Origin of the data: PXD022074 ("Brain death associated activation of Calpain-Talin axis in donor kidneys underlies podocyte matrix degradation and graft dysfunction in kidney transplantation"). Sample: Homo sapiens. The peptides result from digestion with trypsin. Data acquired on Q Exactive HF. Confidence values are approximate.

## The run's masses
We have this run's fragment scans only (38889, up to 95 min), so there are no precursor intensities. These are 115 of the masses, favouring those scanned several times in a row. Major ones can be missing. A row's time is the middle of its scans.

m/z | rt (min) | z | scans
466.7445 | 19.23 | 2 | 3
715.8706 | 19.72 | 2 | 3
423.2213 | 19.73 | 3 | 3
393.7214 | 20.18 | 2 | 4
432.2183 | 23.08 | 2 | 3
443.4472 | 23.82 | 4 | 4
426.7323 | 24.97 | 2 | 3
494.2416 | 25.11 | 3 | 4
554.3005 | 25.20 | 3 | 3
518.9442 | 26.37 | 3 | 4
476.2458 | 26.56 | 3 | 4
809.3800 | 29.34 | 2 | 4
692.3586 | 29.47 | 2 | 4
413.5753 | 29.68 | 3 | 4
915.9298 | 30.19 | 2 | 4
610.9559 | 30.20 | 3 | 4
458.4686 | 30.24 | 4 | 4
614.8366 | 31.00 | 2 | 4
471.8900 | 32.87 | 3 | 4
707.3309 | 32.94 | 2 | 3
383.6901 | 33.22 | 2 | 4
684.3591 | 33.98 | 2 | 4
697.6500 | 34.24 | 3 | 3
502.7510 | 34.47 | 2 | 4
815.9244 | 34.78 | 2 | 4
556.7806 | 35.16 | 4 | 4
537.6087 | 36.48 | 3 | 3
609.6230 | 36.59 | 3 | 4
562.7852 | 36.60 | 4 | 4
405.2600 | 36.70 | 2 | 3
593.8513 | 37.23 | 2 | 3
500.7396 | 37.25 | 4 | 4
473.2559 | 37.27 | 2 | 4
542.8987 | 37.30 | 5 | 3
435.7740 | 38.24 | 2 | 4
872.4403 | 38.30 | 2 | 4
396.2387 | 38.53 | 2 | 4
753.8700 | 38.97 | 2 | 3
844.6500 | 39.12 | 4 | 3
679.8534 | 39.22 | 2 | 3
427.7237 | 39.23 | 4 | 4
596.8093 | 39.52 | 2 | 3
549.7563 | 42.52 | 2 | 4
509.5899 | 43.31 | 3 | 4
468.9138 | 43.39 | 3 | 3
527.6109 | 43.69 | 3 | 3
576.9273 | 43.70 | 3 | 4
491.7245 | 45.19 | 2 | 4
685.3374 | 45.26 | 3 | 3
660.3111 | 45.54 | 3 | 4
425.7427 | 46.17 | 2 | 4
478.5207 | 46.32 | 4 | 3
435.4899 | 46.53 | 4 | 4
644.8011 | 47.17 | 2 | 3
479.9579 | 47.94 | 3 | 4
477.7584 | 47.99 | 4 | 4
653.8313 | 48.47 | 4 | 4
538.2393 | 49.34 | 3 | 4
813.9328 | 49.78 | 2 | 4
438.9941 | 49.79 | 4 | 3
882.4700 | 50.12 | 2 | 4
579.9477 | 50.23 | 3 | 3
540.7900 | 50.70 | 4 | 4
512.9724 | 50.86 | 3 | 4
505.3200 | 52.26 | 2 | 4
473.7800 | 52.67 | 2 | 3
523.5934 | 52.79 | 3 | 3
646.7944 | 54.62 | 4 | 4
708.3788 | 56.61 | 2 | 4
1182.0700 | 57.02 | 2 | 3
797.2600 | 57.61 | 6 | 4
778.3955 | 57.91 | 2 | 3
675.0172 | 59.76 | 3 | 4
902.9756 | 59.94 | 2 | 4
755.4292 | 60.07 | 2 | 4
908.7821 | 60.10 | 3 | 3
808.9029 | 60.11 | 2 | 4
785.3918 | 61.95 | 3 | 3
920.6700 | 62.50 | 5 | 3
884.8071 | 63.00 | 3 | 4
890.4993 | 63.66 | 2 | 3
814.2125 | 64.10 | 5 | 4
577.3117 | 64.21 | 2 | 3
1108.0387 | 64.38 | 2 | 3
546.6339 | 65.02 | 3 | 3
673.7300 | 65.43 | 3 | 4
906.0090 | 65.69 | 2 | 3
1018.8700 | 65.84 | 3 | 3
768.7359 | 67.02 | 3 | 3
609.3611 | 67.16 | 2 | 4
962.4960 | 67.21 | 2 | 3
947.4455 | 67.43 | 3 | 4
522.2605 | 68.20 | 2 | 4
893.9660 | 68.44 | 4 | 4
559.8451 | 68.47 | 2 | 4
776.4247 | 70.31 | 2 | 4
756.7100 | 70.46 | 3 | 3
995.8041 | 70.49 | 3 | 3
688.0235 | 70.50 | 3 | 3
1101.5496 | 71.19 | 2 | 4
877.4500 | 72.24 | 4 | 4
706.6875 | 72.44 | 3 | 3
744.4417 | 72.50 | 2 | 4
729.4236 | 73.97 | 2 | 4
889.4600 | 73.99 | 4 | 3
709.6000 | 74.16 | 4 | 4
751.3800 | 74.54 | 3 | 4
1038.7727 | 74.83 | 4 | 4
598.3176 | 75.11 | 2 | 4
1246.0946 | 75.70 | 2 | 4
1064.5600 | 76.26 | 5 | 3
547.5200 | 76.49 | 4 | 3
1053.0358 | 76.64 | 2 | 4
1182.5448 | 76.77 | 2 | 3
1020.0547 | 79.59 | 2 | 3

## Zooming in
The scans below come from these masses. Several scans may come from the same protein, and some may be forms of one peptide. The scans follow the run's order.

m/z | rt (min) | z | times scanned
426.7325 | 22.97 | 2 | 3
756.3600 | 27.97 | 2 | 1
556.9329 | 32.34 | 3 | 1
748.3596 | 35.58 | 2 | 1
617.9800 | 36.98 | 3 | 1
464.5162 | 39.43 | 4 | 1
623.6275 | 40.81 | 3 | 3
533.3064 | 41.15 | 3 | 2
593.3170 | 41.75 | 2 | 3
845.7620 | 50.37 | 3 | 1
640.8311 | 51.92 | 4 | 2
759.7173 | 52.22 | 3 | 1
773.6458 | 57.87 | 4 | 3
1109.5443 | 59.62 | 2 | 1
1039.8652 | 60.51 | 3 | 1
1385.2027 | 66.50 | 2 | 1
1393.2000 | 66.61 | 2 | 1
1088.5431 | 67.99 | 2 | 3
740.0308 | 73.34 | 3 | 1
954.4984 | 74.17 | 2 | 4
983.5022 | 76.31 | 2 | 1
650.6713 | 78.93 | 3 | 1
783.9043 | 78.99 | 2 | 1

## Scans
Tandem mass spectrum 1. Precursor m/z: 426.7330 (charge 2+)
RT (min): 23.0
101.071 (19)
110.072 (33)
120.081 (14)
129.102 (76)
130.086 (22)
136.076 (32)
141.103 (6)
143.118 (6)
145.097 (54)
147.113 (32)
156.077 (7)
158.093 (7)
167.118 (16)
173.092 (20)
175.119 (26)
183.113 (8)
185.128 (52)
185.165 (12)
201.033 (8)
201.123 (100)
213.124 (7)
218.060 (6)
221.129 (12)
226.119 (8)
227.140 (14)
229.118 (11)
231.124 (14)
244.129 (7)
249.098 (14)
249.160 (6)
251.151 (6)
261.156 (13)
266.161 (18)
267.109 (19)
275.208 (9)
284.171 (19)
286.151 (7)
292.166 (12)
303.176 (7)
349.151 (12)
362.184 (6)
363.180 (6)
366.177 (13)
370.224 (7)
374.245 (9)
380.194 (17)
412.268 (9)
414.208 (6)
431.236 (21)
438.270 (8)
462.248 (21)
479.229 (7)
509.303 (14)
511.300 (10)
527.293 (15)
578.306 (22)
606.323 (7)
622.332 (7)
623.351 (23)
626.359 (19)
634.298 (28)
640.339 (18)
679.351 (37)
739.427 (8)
Match: [Acetyl]-AVEHINK, 85%
Annotated peaks:
* 129.102 = y1-H2O
* 185.128 = a2
* 110.072 = Imm-H
* 147.113 = y1
* 130.086 = y1-NH3
* 640.339 = y5
* 261.156 = y2
* 511.300 = y4
* 374.245 = y3
* 479.229 = b4
* 244.129 = y2-NH3
* 622.332 = y5-H2O
* 213.124 = b2

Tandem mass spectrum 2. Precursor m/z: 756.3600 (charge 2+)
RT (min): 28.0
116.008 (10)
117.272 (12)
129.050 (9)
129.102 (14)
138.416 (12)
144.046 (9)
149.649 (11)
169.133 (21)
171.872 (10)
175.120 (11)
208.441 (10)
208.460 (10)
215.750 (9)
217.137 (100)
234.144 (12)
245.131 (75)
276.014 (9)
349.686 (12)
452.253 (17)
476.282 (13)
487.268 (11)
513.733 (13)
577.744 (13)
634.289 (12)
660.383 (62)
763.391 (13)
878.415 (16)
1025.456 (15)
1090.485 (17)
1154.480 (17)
Match: LMIEM[Oxidation]DGTENKSK, 99%
Annotated peaks:
* 217.137 = a2
* 245.131 = b2
* 1154.480 = y10
* 878.415 = y8
* 1025.456 = y9
* 129.102 = y1-H2O
* 763.391 = y7
* 577.744 = y10 2+
* 476.282 = y4
* 234.144 = y2
* 634.289 = b5

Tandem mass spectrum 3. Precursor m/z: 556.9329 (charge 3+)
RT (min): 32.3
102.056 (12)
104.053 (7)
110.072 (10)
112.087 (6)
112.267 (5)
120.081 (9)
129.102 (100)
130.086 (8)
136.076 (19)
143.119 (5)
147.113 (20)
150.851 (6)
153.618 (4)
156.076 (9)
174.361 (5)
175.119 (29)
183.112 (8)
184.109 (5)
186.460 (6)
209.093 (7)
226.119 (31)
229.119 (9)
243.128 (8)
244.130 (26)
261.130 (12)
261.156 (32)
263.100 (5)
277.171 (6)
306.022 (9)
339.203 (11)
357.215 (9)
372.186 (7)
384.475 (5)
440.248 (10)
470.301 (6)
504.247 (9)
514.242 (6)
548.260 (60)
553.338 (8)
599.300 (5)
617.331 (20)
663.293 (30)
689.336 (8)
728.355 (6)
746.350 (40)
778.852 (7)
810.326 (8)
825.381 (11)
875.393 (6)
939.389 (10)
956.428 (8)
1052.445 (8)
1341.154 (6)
Match: IDKLM[Oxidation]IEM[Oxidation]DGTENK, 99%
Annotated peaks:
* 129.102 = y1-H2O
* 548.260 = y5
* 261.156 = y2
* 663.293 = y6
* 244.130 = y2-NH3
* 617.331 = b5
* 147.113 = y1
* 102.056 = Imm-E
* 339.203 = b3-H2O
* 939.389 = y8
* 357.215 = b3
* 229.119 = b2
* 504.247 = DKLM[Oxidation] internal
* 1052.445 = y9
* 553.338 = b5-CH4SO
* 130.086 = y1-NH3
* 810.326 = y7
* 372.186 = y3-H2O
* 104.053 = Imm-M
* 470.301 = b4

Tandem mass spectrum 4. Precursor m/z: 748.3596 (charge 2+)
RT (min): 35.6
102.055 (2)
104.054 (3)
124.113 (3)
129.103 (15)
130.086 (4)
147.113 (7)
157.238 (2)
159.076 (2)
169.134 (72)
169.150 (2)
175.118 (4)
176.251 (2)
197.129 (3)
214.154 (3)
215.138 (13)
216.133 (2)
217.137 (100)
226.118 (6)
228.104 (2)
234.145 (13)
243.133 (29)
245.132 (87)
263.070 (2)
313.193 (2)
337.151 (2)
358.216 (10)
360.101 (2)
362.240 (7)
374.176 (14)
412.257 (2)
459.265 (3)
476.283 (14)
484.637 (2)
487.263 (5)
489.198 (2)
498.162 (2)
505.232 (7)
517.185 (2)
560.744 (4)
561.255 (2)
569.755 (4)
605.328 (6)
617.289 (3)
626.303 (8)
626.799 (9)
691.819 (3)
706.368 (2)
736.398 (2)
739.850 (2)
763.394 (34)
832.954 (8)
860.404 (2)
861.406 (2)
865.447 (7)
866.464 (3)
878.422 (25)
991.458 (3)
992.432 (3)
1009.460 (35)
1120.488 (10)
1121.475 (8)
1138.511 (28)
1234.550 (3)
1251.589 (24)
Compared with scan 2, the neutral mass is about 16.00 Da lighter. Recurring here: scan 2's b2, y2, y4, y7 and y8. Moved by the same mass, divided by the ion's charge: scan 2's y9 to 1009.460, y10 2+ to 569.755.
Match: LMIEMDGTENKSK, 99%
Annotated peaks:
* 217.137 = a2
* 245.132 = b2
* 1009.460 = y9
* 763.394 = y7
* 243.133 = IE internal
* 1138.511 = y10
* 878.422 = y8
* 1251.589 = y11
* 129.103 = y1-H2O
* 476.283 = y4
* 374.176 = MIE internal
* 234.145 = y2
* 215.138 = IE-CO internal
* 1120.488 = y10-H2O
* 358.216 = b3
* 626.799 = y11 2+ isotope
* 626.303 = y11 2+
* 1121.475 = y10-NH3
* 505.232 = y9 2+
* 147.113 = y1
* 362.240 = y3
* 605.328 = y5
* 487.263 = b4
* 130.086 = y1-NH3
* 569.755 = y10 2+
* 459.265 = a4
* 617.289 = y11-H2O 2+
* 992.432 = y9-NH3
* 691.819 = y12 2+
* 104.054 = Imm-M
* 991.458 = y9-H2O
* 739.850 = p-NH3 2+
* 706.368 = y6
* 489.198 = IEMD internal
* 861.406 = y8-H2O isotope
* 102.055 = Imm-E
* 860.404 = y8-H2O
* 216.133 = y2-H2O
* 159.076 = GT internal

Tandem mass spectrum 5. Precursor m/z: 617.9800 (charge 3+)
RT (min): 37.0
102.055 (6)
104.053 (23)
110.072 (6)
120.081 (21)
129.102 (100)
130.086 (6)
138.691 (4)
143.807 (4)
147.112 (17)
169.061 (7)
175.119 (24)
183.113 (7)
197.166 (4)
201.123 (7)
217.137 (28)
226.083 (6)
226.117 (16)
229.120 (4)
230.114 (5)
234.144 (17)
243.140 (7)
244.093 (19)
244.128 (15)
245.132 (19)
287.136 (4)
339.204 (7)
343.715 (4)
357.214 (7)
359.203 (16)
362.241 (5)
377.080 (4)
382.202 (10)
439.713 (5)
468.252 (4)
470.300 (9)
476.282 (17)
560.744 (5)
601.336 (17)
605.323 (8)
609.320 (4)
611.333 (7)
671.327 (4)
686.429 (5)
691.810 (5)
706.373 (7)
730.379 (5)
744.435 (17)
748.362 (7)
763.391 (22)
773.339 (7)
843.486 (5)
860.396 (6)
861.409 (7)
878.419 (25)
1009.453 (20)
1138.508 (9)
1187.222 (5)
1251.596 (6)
Relative to scan 4, the neutral mass is about 356.21 Da heavier. The peaks in common include scan 4's y5, y6, y7, y8, y9, y10, y11 and y12 2+. Moved by the same mass: scan 4's b2 to 601.336 (b5 here).
Match: IDKLMIEMDGTENKSK, 99%
Annotated peaks:
* 129.102 = y1-H2O
* 217.137 = LM-CO internal
* 878.419 = y8
* 104.053 = Imm-M
* 763.391 = y7
* 1009.453 = y9
* 245.132 = LM internal
* 244.093 = EN internal
* 601.336 = b5
* 476.282 = y4
* 234.144 = y2
* 147.112 = y1
* 244.128 = DK internal
* 382.202 = y7 2+
* 470.300 = b4
* 1138.508 = y10
* 605.323 = y5
* 748.362 = y13 2+
* 357.214 = b3
* 339.204 = b3-H2O
* 706.373 = y6
* 861.409 = y8-NH3
* 201.123 = a2
* 130.086 = y1-NH3
* 102.055 = Imm-E
* 1251.596 = y11
* 226.083 = EN-H2O internal
* 860.396 = y8-H2O
* 439.713 = y8 2+
* 560.744 = y10-H2O 2+
* 691.810 = y12 2+
* 362.241 = y3
* 229.120 = b2

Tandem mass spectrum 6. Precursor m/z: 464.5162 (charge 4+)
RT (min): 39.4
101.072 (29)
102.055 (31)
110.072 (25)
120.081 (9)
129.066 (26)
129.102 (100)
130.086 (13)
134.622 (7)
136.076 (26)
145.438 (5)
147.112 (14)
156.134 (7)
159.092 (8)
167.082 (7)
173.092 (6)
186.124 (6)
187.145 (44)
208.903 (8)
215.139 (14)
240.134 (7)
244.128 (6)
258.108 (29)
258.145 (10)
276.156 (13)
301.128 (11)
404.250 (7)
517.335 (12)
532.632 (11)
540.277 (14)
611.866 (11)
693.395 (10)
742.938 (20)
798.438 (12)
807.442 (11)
Match: IGAEVYHNLKNVIKEK, 99%
Annotated peaks:
* 129.102 = y1-H2O
* 102.055 = Imm-E
* 258.108 = GAE internal
* 136.076 = Imm-Y
* 110.072 = Imm-H
* 742.938 = y12 2+
* 147.112 = y1
* 276.156 = y2
* 130.086 = y1-NH3
* 517.335 = y4
* 798.438 = y13-H2O 2+
* 611.866 = y10 2+
* 807.442 = y13 2+
* 693.395 = y11 2+
* 258.145 = y2-H2O
* 404.250 = y3

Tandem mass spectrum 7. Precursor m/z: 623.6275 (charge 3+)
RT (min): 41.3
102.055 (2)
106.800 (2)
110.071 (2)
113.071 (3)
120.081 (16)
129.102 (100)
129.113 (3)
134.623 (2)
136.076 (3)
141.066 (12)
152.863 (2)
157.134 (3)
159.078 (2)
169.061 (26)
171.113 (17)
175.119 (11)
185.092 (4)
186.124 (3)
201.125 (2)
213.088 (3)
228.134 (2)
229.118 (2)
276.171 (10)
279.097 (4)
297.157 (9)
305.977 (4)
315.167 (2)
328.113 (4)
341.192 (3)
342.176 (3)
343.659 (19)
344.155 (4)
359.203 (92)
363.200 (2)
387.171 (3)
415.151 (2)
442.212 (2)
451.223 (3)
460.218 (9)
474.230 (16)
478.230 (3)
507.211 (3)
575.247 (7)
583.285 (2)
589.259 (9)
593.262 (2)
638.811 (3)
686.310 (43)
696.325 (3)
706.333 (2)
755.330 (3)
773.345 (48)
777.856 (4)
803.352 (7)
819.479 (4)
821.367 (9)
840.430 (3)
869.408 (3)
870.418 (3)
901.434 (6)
Match: [Acetyl]-SGKYDLDFKSPDDPSR, 90%
Annotated peaks:
* 359.203 = y3
* 773.345 = y7
* 686.310 = y6
* 169.061 = b2-H2O
* 343.659 = y6 2+
* 120.081 = Imm-F
* 474.230 = y4
* 175.119 = y1
* 276.171 = FK internal
* 589.259 = y5
* 821.367 = b7
* 297.157 = b3-H2O
* 460.218 = b4-H2O
* 803.352 = b7-H2O
* 575.247 = b5-H2O
* 901.434 = y8
* 328.113 = PDD internal
* 279.097 = YD internal
* 777.856 = y13 2+
* 185.092 = SP internal
* 136.076 = Imm-Y
* 507.211 = YDLD internal
* 129.113 = Imm-R
* 870.418 = y15 2+
* 755.330 = y7-H2O
* 478.230 = b4
* 451.223 = y8 2+
* 342.176 = y3-NH3
* 638.811 = y11 2+
* 213.088 = PD internal
* 696.325 = y12 2+
* 186.124 = GK internal
* 387.171 = y7 2+
* 341.192 = y3-H2O
* 593.262 = b5
* 363.200 = FKS internal
* 442.212 = y8-H2O 2+
* 229.118 = DL internal
* 706.333 = b6
* 159.078 = a2
* 315.167 = b3
* 201.125 = DL-CO internal
* 583.285 = b10-H2O 2+
* 102.055 = a1

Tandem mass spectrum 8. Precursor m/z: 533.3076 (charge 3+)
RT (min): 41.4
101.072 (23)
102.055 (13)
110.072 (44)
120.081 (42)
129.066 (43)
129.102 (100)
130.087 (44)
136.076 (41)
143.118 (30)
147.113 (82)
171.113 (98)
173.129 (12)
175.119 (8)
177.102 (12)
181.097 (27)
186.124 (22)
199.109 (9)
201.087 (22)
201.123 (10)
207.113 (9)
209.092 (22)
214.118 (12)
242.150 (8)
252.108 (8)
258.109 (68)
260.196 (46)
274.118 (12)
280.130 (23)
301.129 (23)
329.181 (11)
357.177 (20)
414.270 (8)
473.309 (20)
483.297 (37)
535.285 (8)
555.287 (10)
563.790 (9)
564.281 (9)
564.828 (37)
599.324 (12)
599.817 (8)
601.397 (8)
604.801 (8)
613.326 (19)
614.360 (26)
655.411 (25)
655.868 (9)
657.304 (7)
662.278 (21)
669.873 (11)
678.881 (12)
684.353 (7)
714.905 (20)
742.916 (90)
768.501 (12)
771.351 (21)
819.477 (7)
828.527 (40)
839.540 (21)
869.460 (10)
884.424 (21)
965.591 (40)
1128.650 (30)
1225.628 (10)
Against scan 6, this peptide measures about 257.13 Da lighter. The peaks in common include that scan's y1. Moved by the same mass, divided by the ion's charge: scan 6's y4 to 260.196 (y2 here), y10 2+ to 483.297 (y8 2+ here), y11 2+ to 564.828 (y9 2+ here), y12 2+ to 614.360 (y10 2+ here), y13 2+ to 678.881 (y11 2+ here).
Match: IGAEVYHNLKNVIK, 99%
Annotated peaks:
* 129.102 = y1-H2O
* 171.113 = b2
* 742.916 = y13 2+
* 147.113 = y1
* 258.109 = GAE internal
* 260.196 = y2
* 130.087 = y1-NH3
* 110.072 = Imm-H
* 129.066 = GA internal
* 136.076 = Imm-Y
* 965.591 = y8
* 828.527 = y7
* 564.828 = y9 2+
* 483.297 = y8 2+
* 143.118 = a2
* 1128.650 = y9
* 614.360 = y10 2+
* 101.072 = GA-CO internal
* 301.129 = YH internal
* 201.087 = AE internal
* 186.124 = NV-CO internal
* 884.424 = b8
* 473.309 = y4
* 357.177 = GAEV internal
* 102.055 = Imm-E
* 214.118 = NV internal
* 678.881 = y11 2+
* 669.873 = b12 2+
* 242.150 = b3
* 601.397 = y5
* 252.108 = HN internal

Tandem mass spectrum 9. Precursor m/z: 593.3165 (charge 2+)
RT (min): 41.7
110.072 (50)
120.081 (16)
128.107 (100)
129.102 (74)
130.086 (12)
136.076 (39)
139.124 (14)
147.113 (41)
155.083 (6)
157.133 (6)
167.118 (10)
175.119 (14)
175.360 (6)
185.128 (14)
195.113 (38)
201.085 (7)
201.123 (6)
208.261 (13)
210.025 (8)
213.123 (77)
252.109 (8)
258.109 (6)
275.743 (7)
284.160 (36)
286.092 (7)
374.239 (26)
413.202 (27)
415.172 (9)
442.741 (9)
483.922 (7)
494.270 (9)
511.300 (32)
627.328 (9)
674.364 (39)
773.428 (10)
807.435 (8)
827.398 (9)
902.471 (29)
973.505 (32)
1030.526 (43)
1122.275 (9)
Match: [Acetyl]-IGAEVYHNLK, 85%
Annotated peaks:
* 128.107 = a1
* 213.123 = b2
* 129.102 = y1-H2O
* 110.072 = Imm-H
* 1030.526 = y9
* 147.113 = y1
* 136.076 = Imm-Y
* 674.364 = y5
* 195.113 = b2-H2O
* 284.160 = b3
* 511.300 = y4
* 973.505 = y8
* 902.471 = y7
* 413.202 = b4
* 374.239 = y3
* 185.128 = a2
* 130.086 = y1-NH3
* 773.428 = y6
* 415.172 = YHN internal
* 252.109 = HN internal
* 201.085 = AE internal
* 258.109 = GAE internal

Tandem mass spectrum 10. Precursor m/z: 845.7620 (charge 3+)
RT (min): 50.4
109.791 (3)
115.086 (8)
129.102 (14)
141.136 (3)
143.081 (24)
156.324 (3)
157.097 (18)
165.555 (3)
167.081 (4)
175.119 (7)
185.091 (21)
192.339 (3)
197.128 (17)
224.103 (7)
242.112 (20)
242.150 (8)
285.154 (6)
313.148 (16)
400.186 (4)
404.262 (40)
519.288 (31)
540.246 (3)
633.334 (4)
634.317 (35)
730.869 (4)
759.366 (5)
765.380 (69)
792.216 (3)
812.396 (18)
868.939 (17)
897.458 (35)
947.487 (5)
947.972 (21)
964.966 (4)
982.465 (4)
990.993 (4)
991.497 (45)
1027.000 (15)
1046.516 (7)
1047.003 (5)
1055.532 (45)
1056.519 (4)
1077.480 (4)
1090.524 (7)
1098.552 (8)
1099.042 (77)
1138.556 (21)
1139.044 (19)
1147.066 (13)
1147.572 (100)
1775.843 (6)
Match: AAVPSGASTGIYEALELRDN[Deamidated]DKTR, 70%
Annotated peaks:
* 1147.572 = y9
* 1099.042 = y20 2+
* 765.380 = y21 3+
* 1055.532 = y19 2+
* 991.497 = y17 2+
* 404.262 = y3
* 897.458 = y15 2+
* 634.317 = y5
* 519.288 = y4
* 143.081 = b2
* 947.972 = y16 2+
* 185.091 = PS internal
* 1138.556 = y21-H2O 2+
* 242.112 = PSG internal
* 1139.044 = y21-NH3 2+
* 157.097 = PS-CO internal
* 812.396 = y13 2+
* 197.128 = VP internal
* 868.939 = y14 2+
* 313.148 = PSGA internal
* 1027.000 = y18 2+
* 115.086 = a2
* 242.150 = b3
* 224.103 = PSG-H2O internal
* 1046.516 = y19-H2O 2+
* 1090.524 = y20-NH3 2+
* 175.119 = y1
* 1047.003 = y19-NH3 2+
* 400.186 = PSGAS internal
* 167.081 = PS-H2O internal
* 730.869 = y12 2+

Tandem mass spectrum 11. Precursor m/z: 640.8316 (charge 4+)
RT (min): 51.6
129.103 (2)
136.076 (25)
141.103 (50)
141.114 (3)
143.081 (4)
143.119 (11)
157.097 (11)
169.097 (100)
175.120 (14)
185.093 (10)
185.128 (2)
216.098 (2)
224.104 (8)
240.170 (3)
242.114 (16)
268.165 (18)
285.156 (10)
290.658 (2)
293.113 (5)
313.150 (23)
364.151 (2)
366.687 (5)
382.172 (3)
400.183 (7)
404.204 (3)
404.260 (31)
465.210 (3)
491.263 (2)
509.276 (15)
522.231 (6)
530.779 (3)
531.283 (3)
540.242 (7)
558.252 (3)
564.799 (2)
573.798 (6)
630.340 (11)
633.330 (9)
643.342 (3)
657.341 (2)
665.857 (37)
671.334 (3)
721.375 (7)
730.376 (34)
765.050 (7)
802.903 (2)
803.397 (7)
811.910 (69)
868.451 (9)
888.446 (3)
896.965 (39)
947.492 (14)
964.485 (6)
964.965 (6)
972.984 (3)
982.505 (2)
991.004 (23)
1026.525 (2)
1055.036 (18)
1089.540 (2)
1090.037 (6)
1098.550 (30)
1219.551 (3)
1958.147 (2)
Match: [Delta:H(2)C(2)]-AAVPSGASTGIYEALELRDNDKTR, 85%
Annotated peaks:
* 169.097 = b2
* 811.910 = y13 2+
* 141.103 = a2
* 896.965 = y15 2+
* 665.857 = y11 2+
* 730.376 = y12 2+
* 404.260 = y3
* 1098.550 = y20 2+
* 136.076 = Imm-Y
* 991.004 = y17 2+
* 313.150 = PSGA internal
* 1055.036 = y19 2+
* 268.165 = b3
* 242.114 = PSG internal
* 509.276 = b6
* 175.120 = y1
* 947.492 = y16 2+
* 630.340 = y10 2+
* 157.097 = PS-CO internal
* 185.093 = PS internal
* 633.330 = y5
* 868.451 = y14 2+
* 224.104 = PSG-H2O internal
* 803.397 = y13-NH3 2+
* 721.375 = y12-H2O 2+
* 400.183 = PSGAS internal
* 765.050 = y21 3+
* 1090.037 = y20-NH3 2+
* 573.798 = y9 2+
* 964.485 = b19 2+
* 293.113 = YE internal
* 240.170 = a3
* 888.446 = y15-NH3 2+
* 491.263 = b6-H2O
* 657.341 = y11-NH3 2+
* 216.098 = SGA internal
* 364.151 = YEA internal
* 1026.525 = y18 2+
* 564.799 = y9-H2O 2+
* 1089.540 = y20-H2O 2+
* 802.903 = y13-H2O 2+
* 982.505 = y17-NH3 2+
* 185.128 = AL internal

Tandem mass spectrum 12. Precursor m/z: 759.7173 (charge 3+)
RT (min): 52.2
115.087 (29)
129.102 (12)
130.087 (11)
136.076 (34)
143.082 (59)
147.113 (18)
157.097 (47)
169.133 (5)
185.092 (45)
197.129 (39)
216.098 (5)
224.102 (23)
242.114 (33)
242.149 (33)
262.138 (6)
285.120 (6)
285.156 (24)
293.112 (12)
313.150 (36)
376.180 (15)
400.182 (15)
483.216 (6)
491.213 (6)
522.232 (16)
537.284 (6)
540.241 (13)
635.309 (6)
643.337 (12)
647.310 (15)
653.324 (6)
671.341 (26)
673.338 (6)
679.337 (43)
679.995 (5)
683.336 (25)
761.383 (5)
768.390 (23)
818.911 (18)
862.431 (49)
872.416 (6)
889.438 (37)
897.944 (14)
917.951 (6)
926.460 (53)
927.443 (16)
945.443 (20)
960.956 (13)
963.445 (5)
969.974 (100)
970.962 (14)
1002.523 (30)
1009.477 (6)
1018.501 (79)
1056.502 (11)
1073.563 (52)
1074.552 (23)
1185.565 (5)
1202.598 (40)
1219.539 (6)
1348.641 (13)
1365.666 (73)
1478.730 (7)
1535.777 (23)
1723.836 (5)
Match: AAVPSGASTGIYEALELRDNDK, 99%
Annotated peaks:
* 969.974 = y18 2+
* 1018.501 = y19 2+
* 1365.666 = y11
* 143.082 = b2
* 926.460 = y17 2+
* 1073.563 = y9
* 862.431 = y15 2+
* 157.097 = PS-CO internal
* 185.092 = PS internal
* 679.337 = y19 3+
* 1202.598 = y10
* 197.129 = VP internal
* 889.438 = y7
* 313.150 = PSGA internal
* 136.076 = Imm-Y
* 242.149 = b3
* 242.114 = PSG internal
* 1002.523 = y8
* 115.087 = a2
* 683.336 = y11 2+
* 1535.777 = y13
* 224.102 = PSG-H2O internal
* 768.390 = y13 2+
* 147.113 = y1
* 818.911 = y14 2+
* 647.310 = y5
* 376.180 = y3
* 400.182 = PSGAS internal
* 897.944 = y16 2+
* 1348.641 = y11-NH3
* 960.956 = y18-H2O 2+
* 129.102 = y1-H2O
* 293.112 = YE internal
* 130.087 = y1-NH3
* 1478.730 = y12
* 262.138 = y2
* 491.213 = y4
* 872.416 = y7-NH3
* 917.951 = y17-NH3 2+
* 537.284 = y9 2+
* 169.133 = VP-CO internal
* 216.098 = SGA internal
* 1185.565 = y10-NH3
* 1723.836 = y15

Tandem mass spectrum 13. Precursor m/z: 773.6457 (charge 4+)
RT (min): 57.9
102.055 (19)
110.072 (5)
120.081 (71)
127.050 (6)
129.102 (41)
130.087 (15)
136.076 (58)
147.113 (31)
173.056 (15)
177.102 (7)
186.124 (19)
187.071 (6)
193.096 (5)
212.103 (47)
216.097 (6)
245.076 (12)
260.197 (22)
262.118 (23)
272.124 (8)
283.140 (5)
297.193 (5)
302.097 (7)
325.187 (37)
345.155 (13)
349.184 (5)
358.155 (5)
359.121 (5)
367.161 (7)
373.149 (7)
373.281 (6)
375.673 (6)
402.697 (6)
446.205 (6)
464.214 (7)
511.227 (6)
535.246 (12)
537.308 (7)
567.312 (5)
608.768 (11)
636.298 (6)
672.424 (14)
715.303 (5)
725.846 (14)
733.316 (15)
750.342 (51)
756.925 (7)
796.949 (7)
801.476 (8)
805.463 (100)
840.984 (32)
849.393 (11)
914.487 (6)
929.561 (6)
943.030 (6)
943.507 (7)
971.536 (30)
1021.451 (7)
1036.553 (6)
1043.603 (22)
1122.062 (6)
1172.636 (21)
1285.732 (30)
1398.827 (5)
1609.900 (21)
Match: YGKDATNVGDEGGFAPNILENKEGLELLK, 99%
Annotated peaks:
* 805.463 = y14 2+
* 120.081 = Imm-F
* 136.076 = Imm-Y
* 750.342 = b7
* 212.103 = PN internal
* 129.102 = y1-H2O
* 325.187 = PNI internal
* 840.984 = y15 2+
* 147.113 = y1
* 1285.732 = y11
* 971.536 = y18 2+
* 262.118 = GGF internal
* 260.197 = y2
* 1043.603 = y9
* 1172.636 = y10
* 1609.900 = y14
* 102.055 = Imm-E
* 186.124 = GK internal
* 733.316 = b7-NH3
* 173.056 = GD internal
* 130.087 = y1-NH3
* 672.424 = y6
* 245.076 = DE internal
* 535.246 = b5
* 849.393 = b8
* 272.124 = VGD internal
* 801.476 = y7
* 1021.451 = b10
* 367.161 = b7-NH3 2+
* 302.097 = GDE internal
* 464.214 = b4
* 756.925 = y13 2+
* 796.949 = y14-NH3 2+
* 537.308 = y14 3+
* 187.071 = DA internal
* 636.298 = b6
* 943.030 = y17 2+
* 511.227 = b10 2+
* 373.281 = y3
* 446.205 = b4-H2O
* 1122.062 = y21 2+
* 375.673 = b7 2+
* 929.561 = y8
* 216.097 = TN internal
* 283.140 = APN internal
* 359.121 = GDEG internal
* 193.096 = a2
* 1398.827 = y12
* 349.184 = b3
* 567.312 = PNILE internal

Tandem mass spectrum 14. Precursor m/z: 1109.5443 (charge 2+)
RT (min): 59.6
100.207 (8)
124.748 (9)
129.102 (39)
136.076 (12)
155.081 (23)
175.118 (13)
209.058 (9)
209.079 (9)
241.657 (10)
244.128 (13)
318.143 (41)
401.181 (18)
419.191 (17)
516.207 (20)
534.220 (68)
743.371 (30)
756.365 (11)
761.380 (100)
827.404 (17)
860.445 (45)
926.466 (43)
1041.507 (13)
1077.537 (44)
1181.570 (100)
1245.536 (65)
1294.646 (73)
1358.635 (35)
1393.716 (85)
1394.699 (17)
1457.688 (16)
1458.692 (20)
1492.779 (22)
Match: [Delta:H(2)C(2)]-AGYTDKVVIGM[Oxidation]DVAASEFFR, 90%
Annotated peaks:
* 761.380 = b7
* 534.220 = b5
* 1245.536 = y11
* 860.445 = b8
* 1077.537 = p-CH4SO 2+
* 926.466 = y8
* 318.143 = b3
* 1358.635 = y12
* 743.371 = b7-H2O
* 155.081 = b2
* 1492.779 = y14-CH4SO
* 1458.692 = y13 isotope
* 516.207 = b5-H2O
* 401.181 = b4-H2O
* 827.404 = y7
* 419.191 = b4
* 1457.688 = y13
* 244.128 = DK internal
* 1041.507 = y9
* 175.118 = y1
* 136.076 = Imm-Y
* 756.365 = y6

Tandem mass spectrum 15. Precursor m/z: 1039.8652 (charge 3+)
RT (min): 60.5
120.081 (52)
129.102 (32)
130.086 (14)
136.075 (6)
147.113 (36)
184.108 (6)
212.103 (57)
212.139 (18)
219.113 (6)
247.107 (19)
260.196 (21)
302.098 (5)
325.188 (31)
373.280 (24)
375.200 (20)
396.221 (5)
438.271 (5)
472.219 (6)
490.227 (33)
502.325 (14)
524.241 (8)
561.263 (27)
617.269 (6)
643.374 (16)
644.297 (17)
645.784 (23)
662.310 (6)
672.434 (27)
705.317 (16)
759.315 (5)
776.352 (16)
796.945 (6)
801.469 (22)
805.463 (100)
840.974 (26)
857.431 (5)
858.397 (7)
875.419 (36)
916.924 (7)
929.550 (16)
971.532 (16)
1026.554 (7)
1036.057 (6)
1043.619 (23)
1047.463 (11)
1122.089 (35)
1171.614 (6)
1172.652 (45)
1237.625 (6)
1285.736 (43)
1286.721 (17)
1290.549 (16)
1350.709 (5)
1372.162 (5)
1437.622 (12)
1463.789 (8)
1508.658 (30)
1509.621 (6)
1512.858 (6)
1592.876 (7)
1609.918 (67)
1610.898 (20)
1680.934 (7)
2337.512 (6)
Relative to scan 13, this peptide measures about 26.02 Da heavier. The peaks in common include scan 13's y8, y9, y10, y11, y14, y14 2+, y15 2+ and y18 2+. Moved by the same mass: that scan's b3 to 375.200, b4 to 490.227, b5 to 561.263, b6 to 662.310, b7 to 776.352.
Match: [Delta:H(2)C(2)]-YGKDATNVGDEGGFAPNILENKEGLELLK, 90%
Annotated peaks:
* 805.463 = y14 2+
* 1609.918 = y14
* 212.103 = PN internal
* 120.081 = Imm-F
* 1172.652 = y10
* 1285.736 = y11
* 147.113 = y1
* 875.419 = b8
* 1122.089 = y21 2+
* 490.227 = b4
* 129.102 = y1-H2O
* 325.188 = PNI internal
* 1508.658 = b15
* 561.263 = b5
* 672.434 = y6
* 840.974 = y15 2+
* 373.280 = y3
* 1043.619 = y9
* 645.784 = b13 2+
* 801.469 = y7
* 260.196 = y2
* 375.200 = b3
* 247.107 = b2
* 644.297 = b6-H2O
* 1290.549 = b13
* 971.532 = y18 2+
* 776.352 = b7
* 643.374 = y11 2+
* 929.550 = y8
* 130.086 = y1-NH3
* 502.325 = y4
* 1437.622 = b14
* 1047.463 = b10
* 524.241 = b10 2+
* 858.397 = b8-NH3
* 916.924 = b18 2+
* 1592.876 = y14-NH3
* 1680.934 = y15
* 796.945 = y14-NH3 2+
* 1171.614 = y22 2+
* 1036.057 = y19 2+
* 472.219 = b4-H2O
* 662.310 = b6
* 219.113 = a2
* 1512.858 = y13
* 136.075 = Imm-Y
* 184.108 = PN-CO internal
* 617.269 = b12 2+
* 302.098 = GDE internal
* 438.271 = PNIL internal
* 857.431 = b8-H2O
* 396.221 = APNI internal

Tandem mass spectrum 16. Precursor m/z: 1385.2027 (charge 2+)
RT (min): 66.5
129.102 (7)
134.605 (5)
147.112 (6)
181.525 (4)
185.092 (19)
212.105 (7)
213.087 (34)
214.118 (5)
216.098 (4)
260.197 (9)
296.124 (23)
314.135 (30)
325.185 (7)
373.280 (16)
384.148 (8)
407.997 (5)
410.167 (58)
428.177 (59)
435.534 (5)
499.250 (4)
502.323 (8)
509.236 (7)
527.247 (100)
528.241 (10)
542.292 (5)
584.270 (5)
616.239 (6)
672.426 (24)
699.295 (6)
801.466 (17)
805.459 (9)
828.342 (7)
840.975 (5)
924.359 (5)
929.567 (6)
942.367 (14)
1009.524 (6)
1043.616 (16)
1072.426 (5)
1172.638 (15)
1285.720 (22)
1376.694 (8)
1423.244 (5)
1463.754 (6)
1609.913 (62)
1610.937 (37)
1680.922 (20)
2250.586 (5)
Relative to scan 15, this peptide measures about 348.18 Da lighter. The peaks in common include scan 15's y8, y9, y10, y11, y14, y14 2+, y15 and y15 2+. Shifted by that mass: scan 15's b5 to 213.087 (b2 here), b6 to 314.135 (b3 here), b7 to 428.177 (b4 here), b8 to 527.247 (b5 here), b10 to 699.295 (b7 here).
Match: [Delta:H(2)C(2)]-DATNVGDEGGFAPNILENKEGLELLK, 90%
Annotated peaks:
* 527.247 = b5
* 1609.913 = y14
* 428.177 = b4
* 410.167 = b4-H2O
* 213.087 = b2
* 314.135 = b3
* 672.426 = y6
* 296.124 = b3-H2O
* 1285.720 = y11
* 1680.922 = y15
* 185.092 = a2
* 801.466 = y7
* 373.280 = y3
* 1043.616 = y9
* 1172.638 = y10
* 942.367 = b10
* 805.459 = y14 2+
* 260.197 = y2
* 502.323 = y4
* 1376.694 = p-NH3 2+
* 325.185 = PNI internal
* 129.102 = y1-H2O
* 828.342 = b8
* 509.236 = b5-H2O
* 212.105 = PN internal
* 147.112 = y1
* 699.295 = b7
* 929.567 = y8
* 584.270 = b6
* 924.359 = b10-H2O
* 840.975 = y15 2+
* 214.118 = NV internal
* 1072.426 = b11-NH3
* 216.098 = TN internal
* 499.250 = a5

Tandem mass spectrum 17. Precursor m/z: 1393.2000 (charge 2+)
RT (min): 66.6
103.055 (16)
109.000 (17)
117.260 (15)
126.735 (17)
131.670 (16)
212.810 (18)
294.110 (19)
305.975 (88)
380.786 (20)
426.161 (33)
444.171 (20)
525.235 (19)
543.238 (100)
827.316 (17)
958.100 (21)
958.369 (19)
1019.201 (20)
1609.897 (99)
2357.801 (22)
Match: [Acetyl]-DATNVGDEGGFAPNILENKEGLELLK, 40%
Annotated peaks:
* 543.238 = b5
* 1609.897 = y14
* 426.161 = b4-H2O
* 444.171 = b4
* 958.369 = b10
* 525.235 = b5-H2O
* 827.316 = b8-NH3

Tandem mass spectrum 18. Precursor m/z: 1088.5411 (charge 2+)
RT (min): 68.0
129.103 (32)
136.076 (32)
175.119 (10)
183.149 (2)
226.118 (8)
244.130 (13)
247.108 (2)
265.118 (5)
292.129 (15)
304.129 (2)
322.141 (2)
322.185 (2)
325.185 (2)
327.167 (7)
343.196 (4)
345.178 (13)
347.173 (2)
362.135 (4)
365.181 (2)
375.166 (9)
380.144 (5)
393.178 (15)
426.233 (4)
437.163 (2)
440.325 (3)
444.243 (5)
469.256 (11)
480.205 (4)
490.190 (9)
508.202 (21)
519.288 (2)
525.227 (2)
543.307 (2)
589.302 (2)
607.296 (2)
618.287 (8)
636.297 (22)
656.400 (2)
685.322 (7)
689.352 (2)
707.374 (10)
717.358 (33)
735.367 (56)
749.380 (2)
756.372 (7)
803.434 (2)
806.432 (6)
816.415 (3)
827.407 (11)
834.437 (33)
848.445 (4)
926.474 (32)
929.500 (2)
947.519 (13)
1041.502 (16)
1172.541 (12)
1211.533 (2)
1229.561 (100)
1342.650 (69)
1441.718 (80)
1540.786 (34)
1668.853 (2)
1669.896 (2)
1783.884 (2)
Compared with scan 14, this peptide measures about 42.01 Da lighter. Recurring here: scan 14's y1, y6, y7, y8 and y9.
Match: AGYTDKVVIGMDVAASEFFR, 99%
Annotated peaks:
* 1229.561 = y11
* 1441.718 = y13
* 1342.650 = y12
* 735.367 = b7
* 1540.786 = y14
* 717.358 = b7-H2O
* 834.437 = b8
* 926.474 = y8
* 136.076 = Imm-Y
* 636.297 = b6
* 508.202 = b5
* 1041.502 = y9
* 393.178 = b4
* 292.129 = b3
* 345.178 = TDK internal
* 244.130 = DK internal
* 947.519 = b9
* 1172.541 = y10
* 827.407 = y7
* 469.256 = y3
* 175.119 = y1
* 707.374 = a7
* 375.166 = b4-H2O
* 490.190 = b5-H2O
* 618.287 = b6-H2O
* 756.372 = y6
* 685.322 = y5
* 327.167 = TDK-H2O internal
* 265.118 = YT internal
* 380.144 = YTD internal
* 444.243 = TDKV internal
* 362.135 = YTD-H2O internal
* 343.196 = DKV internal
* 440.325 = KVVI internal
* 816.415 = b8-H2O
* 247.108 = YT-H2O internal
* 1783.884 = y16
* 304.129 = GYT-H2O internal
* 322.141 = GYT internal
* 1668.853 = y15
* 929.500 = b9-H2O
* 1211.533 = y11-H2O
* 365.181 = a4
* 322.185 = y2

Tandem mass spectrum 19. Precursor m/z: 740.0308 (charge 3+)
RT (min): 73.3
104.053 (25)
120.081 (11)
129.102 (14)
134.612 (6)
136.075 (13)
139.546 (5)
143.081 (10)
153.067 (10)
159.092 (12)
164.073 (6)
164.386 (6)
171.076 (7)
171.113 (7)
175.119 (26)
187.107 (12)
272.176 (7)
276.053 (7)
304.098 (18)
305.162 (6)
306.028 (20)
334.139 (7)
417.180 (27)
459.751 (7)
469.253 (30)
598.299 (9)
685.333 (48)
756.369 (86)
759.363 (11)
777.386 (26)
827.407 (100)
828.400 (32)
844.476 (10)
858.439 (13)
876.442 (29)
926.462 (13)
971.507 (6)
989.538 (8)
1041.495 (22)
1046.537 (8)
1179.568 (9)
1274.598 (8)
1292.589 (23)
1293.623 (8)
Against scan 18, this peptide measures about 42.00 Da heavier. The peaks in common include scan 18's y1, y3, y5, y6, y7, y8 and y9. Shifted by that mass: that scan's b3 to 334.139, b7 to 777.386, b8 to 876.442, b9 to 989.538.
Match: [Acetyl]-AGYTDKVVIGMDVAASEFFR, 85%
Annotated peaks:
* 827.407 = y7
* 756.369 = y6
* 685.333 = y5
* 469.253 = y3
* 876.442 = b8
* 417.180 = b4-H2O
* 777.386 = b7
* 175.119 = y1
* 104.053 = Imm-M
* 1041.495 = y9
* 304.098 = GMD internal
* 136.075 = Imm-Y
* 858.439 = b8-H2O
* 926.462 = y8
* 120.081 = Imm-F
* 759.363 = b7-H2O
* 153.067 = b2-H2O
* 143.081 = a2
* 598.299 = y4
* 1274.598 = b12-H2O
* 989.538 = b9
* 1046.537 = b10
* 334.139 = b3
* 171.113 = IG internal
* 171.076 = b2
* 305.162 = y2-NH3
* 971.507 = b9-H2O

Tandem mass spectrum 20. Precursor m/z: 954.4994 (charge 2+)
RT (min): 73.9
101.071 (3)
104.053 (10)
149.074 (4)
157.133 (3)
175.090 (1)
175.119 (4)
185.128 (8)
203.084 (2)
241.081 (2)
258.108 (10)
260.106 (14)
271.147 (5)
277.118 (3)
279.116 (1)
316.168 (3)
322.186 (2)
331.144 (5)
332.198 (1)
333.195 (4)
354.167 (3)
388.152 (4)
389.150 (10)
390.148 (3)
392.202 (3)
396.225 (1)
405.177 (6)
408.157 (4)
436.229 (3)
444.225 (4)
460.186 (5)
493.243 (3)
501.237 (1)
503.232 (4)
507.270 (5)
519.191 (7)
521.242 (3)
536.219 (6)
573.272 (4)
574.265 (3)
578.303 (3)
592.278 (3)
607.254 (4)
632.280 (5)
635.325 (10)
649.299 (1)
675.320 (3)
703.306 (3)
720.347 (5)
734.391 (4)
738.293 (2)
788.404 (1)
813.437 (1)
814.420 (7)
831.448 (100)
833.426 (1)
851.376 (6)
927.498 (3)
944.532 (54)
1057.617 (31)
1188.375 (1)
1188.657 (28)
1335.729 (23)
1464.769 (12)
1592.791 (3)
Match: LAMQEFMILPVGAANFR, 99%
Annotated peaks:
* 831.448 = y8
* 944.532 = y9
* 1057.617 = y10
* 1188.657 = y11
* 1335.729 = y12
* 260.106 = MQ internal
* 1464.769 = y13
* 258.108 = QE internal
* 104.053 = Imm-M
* 635.325 = y6
* 389.150 = MQE internal
* 185.128 = b2
* 814.420 = y8-NH3
* 405.177 = QEF internal
* 536.219 = MQEF internal
* 851.376 = b7
* 331.144 = AMQ internal
* 507.270 = y4
* 460.186 = AMQE internal
* 720.347 = b6
* 175.119 = y1
* 573.272 = b5
* 408.157 = EFM internal
* 734.391 = y7
* 444.225 = b4
* 521.242 = EFMI internal
* 277.118 = EF internal
* 703.306 = b6-NH3
* 436.229 = y3
* 390.148 = EFM-H2O internal
* 316.168 = b3
* 101.071 = Imm-Q
* 927.498 = y9-NH3
* 157.133 = a2
* 392.202 = FMI internal
* 578.303 = y5
* 322.186 = y2
* 203.084 = AM internal
* 788.404 = y14-NH3 2+
* 396.225 = PVGAA internal
* 279.116 = FM internal
* 175.090 = AM-CO internal

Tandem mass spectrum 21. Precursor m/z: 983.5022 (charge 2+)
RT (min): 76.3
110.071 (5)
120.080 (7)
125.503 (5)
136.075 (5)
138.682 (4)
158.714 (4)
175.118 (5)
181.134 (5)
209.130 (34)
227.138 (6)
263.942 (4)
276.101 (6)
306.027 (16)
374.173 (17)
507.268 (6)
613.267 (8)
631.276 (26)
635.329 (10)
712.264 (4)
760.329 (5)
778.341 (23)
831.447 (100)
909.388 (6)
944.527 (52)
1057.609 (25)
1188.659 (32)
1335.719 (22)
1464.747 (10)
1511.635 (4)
Against scan 20, this peptide measures about 58.01 Da heavier. The peaks in common include that scan's y4, y6, y8, y9, y10, y11, y12 and y13. Shifted by that mass: that scan's b3 to 374.173, b5 to 631.276, b6 to 778.341, b7 to 909.388.
Match: [Acetyl]-LAM[Oxidation]QEFMILPVGAANFR, 85%
Annotated peaks:
* 831.447 = y8
* 944.527 = y9
* 209.130 = b2-H2O
* 1188.659 = y11
* 631.276 = b5
* 1057.609 = y10
* 778.341 = b6
* 1335.719 = y12
* 374.173 = b3
* 635.329 = y6
* 1464.747 = y13
* 613.267 = b5-H2O
* 120.080 = Imm-F
* 276.101 = M[Oxidation]Q internal
* 227.138 = b2
* 507.268 = y4
* 909.388 = b7
* 760.329 = b6-H2O
* 175.118 = y1

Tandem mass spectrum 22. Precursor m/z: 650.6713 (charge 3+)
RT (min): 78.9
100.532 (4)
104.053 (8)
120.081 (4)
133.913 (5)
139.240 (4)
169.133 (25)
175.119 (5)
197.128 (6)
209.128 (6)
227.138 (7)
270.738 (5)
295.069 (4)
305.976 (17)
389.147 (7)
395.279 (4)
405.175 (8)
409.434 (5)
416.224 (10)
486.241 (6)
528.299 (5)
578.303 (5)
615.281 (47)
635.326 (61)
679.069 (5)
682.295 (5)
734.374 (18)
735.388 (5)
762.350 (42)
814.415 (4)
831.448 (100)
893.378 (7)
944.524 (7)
Relative to scan 21, this peptide measures about 16.00 Da lighter. The peaks in common include that scan's b2, y1, y6, y8 and y9. Shifted by that mass: scan 21's b5 to 615.281, b6 to 762.350, b7 to 893.378.
Match: [Acetyl]-LAMQEFMILPVGAANFR, 90%
Annotated peaks:
* 831.448 = y8
* 635.326 = y6
* 615.281 = b5
* 762.350 = b6
* 169.133 = PV-CO internal
* 416.224 = y8 2+
* 405.175 = QEF internal
* 104.053 = Imm-M
* 227.138 = b2
* 893.378 = b7
* 944.524 = y9
* 389.147 = MQE internal
* 209.128 = b2-H2O
* 197.128 = PV internal
* 486.241 = b4
* 175.119 = y1
* 578.303 = y5
* 120.081 = Imm-F
* 814.415 = y8-NH3

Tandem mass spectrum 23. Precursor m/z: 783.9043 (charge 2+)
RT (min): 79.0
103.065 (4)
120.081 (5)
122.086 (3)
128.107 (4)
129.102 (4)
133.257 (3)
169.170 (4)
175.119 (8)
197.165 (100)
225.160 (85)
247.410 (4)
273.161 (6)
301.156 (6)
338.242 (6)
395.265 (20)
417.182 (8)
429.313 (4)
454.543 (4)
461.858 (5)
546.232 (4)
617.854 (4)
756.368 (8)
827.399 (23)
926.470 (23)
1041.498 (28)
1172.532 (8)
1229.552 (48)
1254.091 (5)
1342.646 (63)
Against scan 18, the neutral mass is about 609.27 Da lighter. Shared peaks include scan 18's y1, y6, y7, y8, y9, y10, y11 and y12. Shifted by that mass: scan 18's b8 to 225.160 (b2 here), b9 to 338.242 (b3 here).
Match: [Delta:H(2)C(2)]-VVIGMDVAASEFFR, 80%
Annotated peaks:
* 197.165 = a2
* 225.160 = b2
* 1342.646 = y12
* 1229.552 = y11
* 1041.498 = y9
* 926.470 = y8
* 827.399 = y7
* 395.265 = b4
* 417.182 = IGMD internal
* 756.368 = y6
* 175.119 = y1
* 1172.532 = y10
* 338.242 = b3
* 120.081 = Imm-F

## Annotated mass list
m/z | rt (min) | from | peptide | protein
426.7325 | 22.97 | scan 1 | [Acetyl]-AVEHINK | ENO1
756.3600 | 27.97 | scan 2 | LMIEM[Oxidation]DGTENKSK | ENO1
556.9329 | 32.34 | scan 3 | IDKLM[Oxidation]IEM[Oxidation]DGTENK | ENO1
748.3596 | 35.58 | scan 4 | LMIEMDGTENKSK | ENO1
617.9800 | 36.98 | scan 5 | IDKLMIEMDGTENKSK | ENO1
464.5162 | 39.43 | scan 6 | IGAEVYHNLKNVIKEK | ENO1
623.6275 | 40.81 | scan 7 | [Acetyl]-SGKYDLDFKSPDDPSR | ENO1
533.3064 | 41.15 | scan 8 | IGAEVYHNLKNVIK | ENO1
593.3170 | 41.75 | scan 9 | [Acetyl]-IGAEVYHNLK | ENO1
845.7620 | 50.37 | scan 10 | AAVPSGASTGIYEALELRDN[Deamidated]DKTR (uncertain) | ENO1, if the peptide is right
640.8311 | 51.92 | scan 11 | [Delta:H(2)C(2)]-AAVPSGASTGIYEALELRDNDKTR | ENO1
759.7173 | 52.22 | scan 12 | AAVPSGASTGIYEALELRDNDK | ENO1
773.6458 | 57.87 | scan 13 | YGKDATNVGDEGGFAPNILENKEGLELLK | ENO1
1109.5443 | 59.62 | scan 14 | [Delta:H(2)C(2)]-AGYTDKVVIGM[Oxidation]DVAASEFFR | ENO1
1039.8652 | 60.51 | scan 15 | [Delta:H(2)C(2)]-YGKDATNVGDEGGFAPNILENKEGLELLK | ENO1
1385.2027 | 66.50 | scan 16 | [Delta:H(2)C(2)]-DATNVGDEGGFAPNILENKEGLELLK | ENO1
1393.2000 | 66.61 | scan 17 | [Acetyl]-DATNVGDEGGFAPNILENKEGLELLK (only a guess) | ENO1, if the peptide is right
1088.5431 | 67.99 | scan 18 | AGYTDKVVIGMDVAASEFFR | ENO1
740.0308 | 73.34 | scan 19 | [Acetyl]-AGYTDKVVIGMDVAASEFFR | ENO1
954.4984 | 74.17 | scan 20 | LAMQEFMILPVGAANFR | ENO1
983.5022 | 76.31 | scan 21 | [Acetyl]-LAM[Oxidation]QEFMILPVGAANFR | ENO1
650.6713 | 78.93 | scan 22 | [Acetyl]-LAMQEFMILPVGAANFR | ENO1
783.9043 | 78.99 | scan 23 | [Delta:H(2)C(2)]-VVIGMDVAASEFFR (uncertain) | ENO1, if the peptide is right

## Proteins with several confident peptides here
- Scans 1, 2, 3, 4, 5, 6, 7, 8, 9, 11, 12, 13, 14, 15, 16, 18, 19, 20, 21 and 22: 14 peptides of Alpha-enolase (ENO1, P06733). These scans cover residues 33-56, 65-71, 90-105, 163-179, 184-228 and 234-269 of its 434 residues. Scans 10, 17 and 23 may belong here too.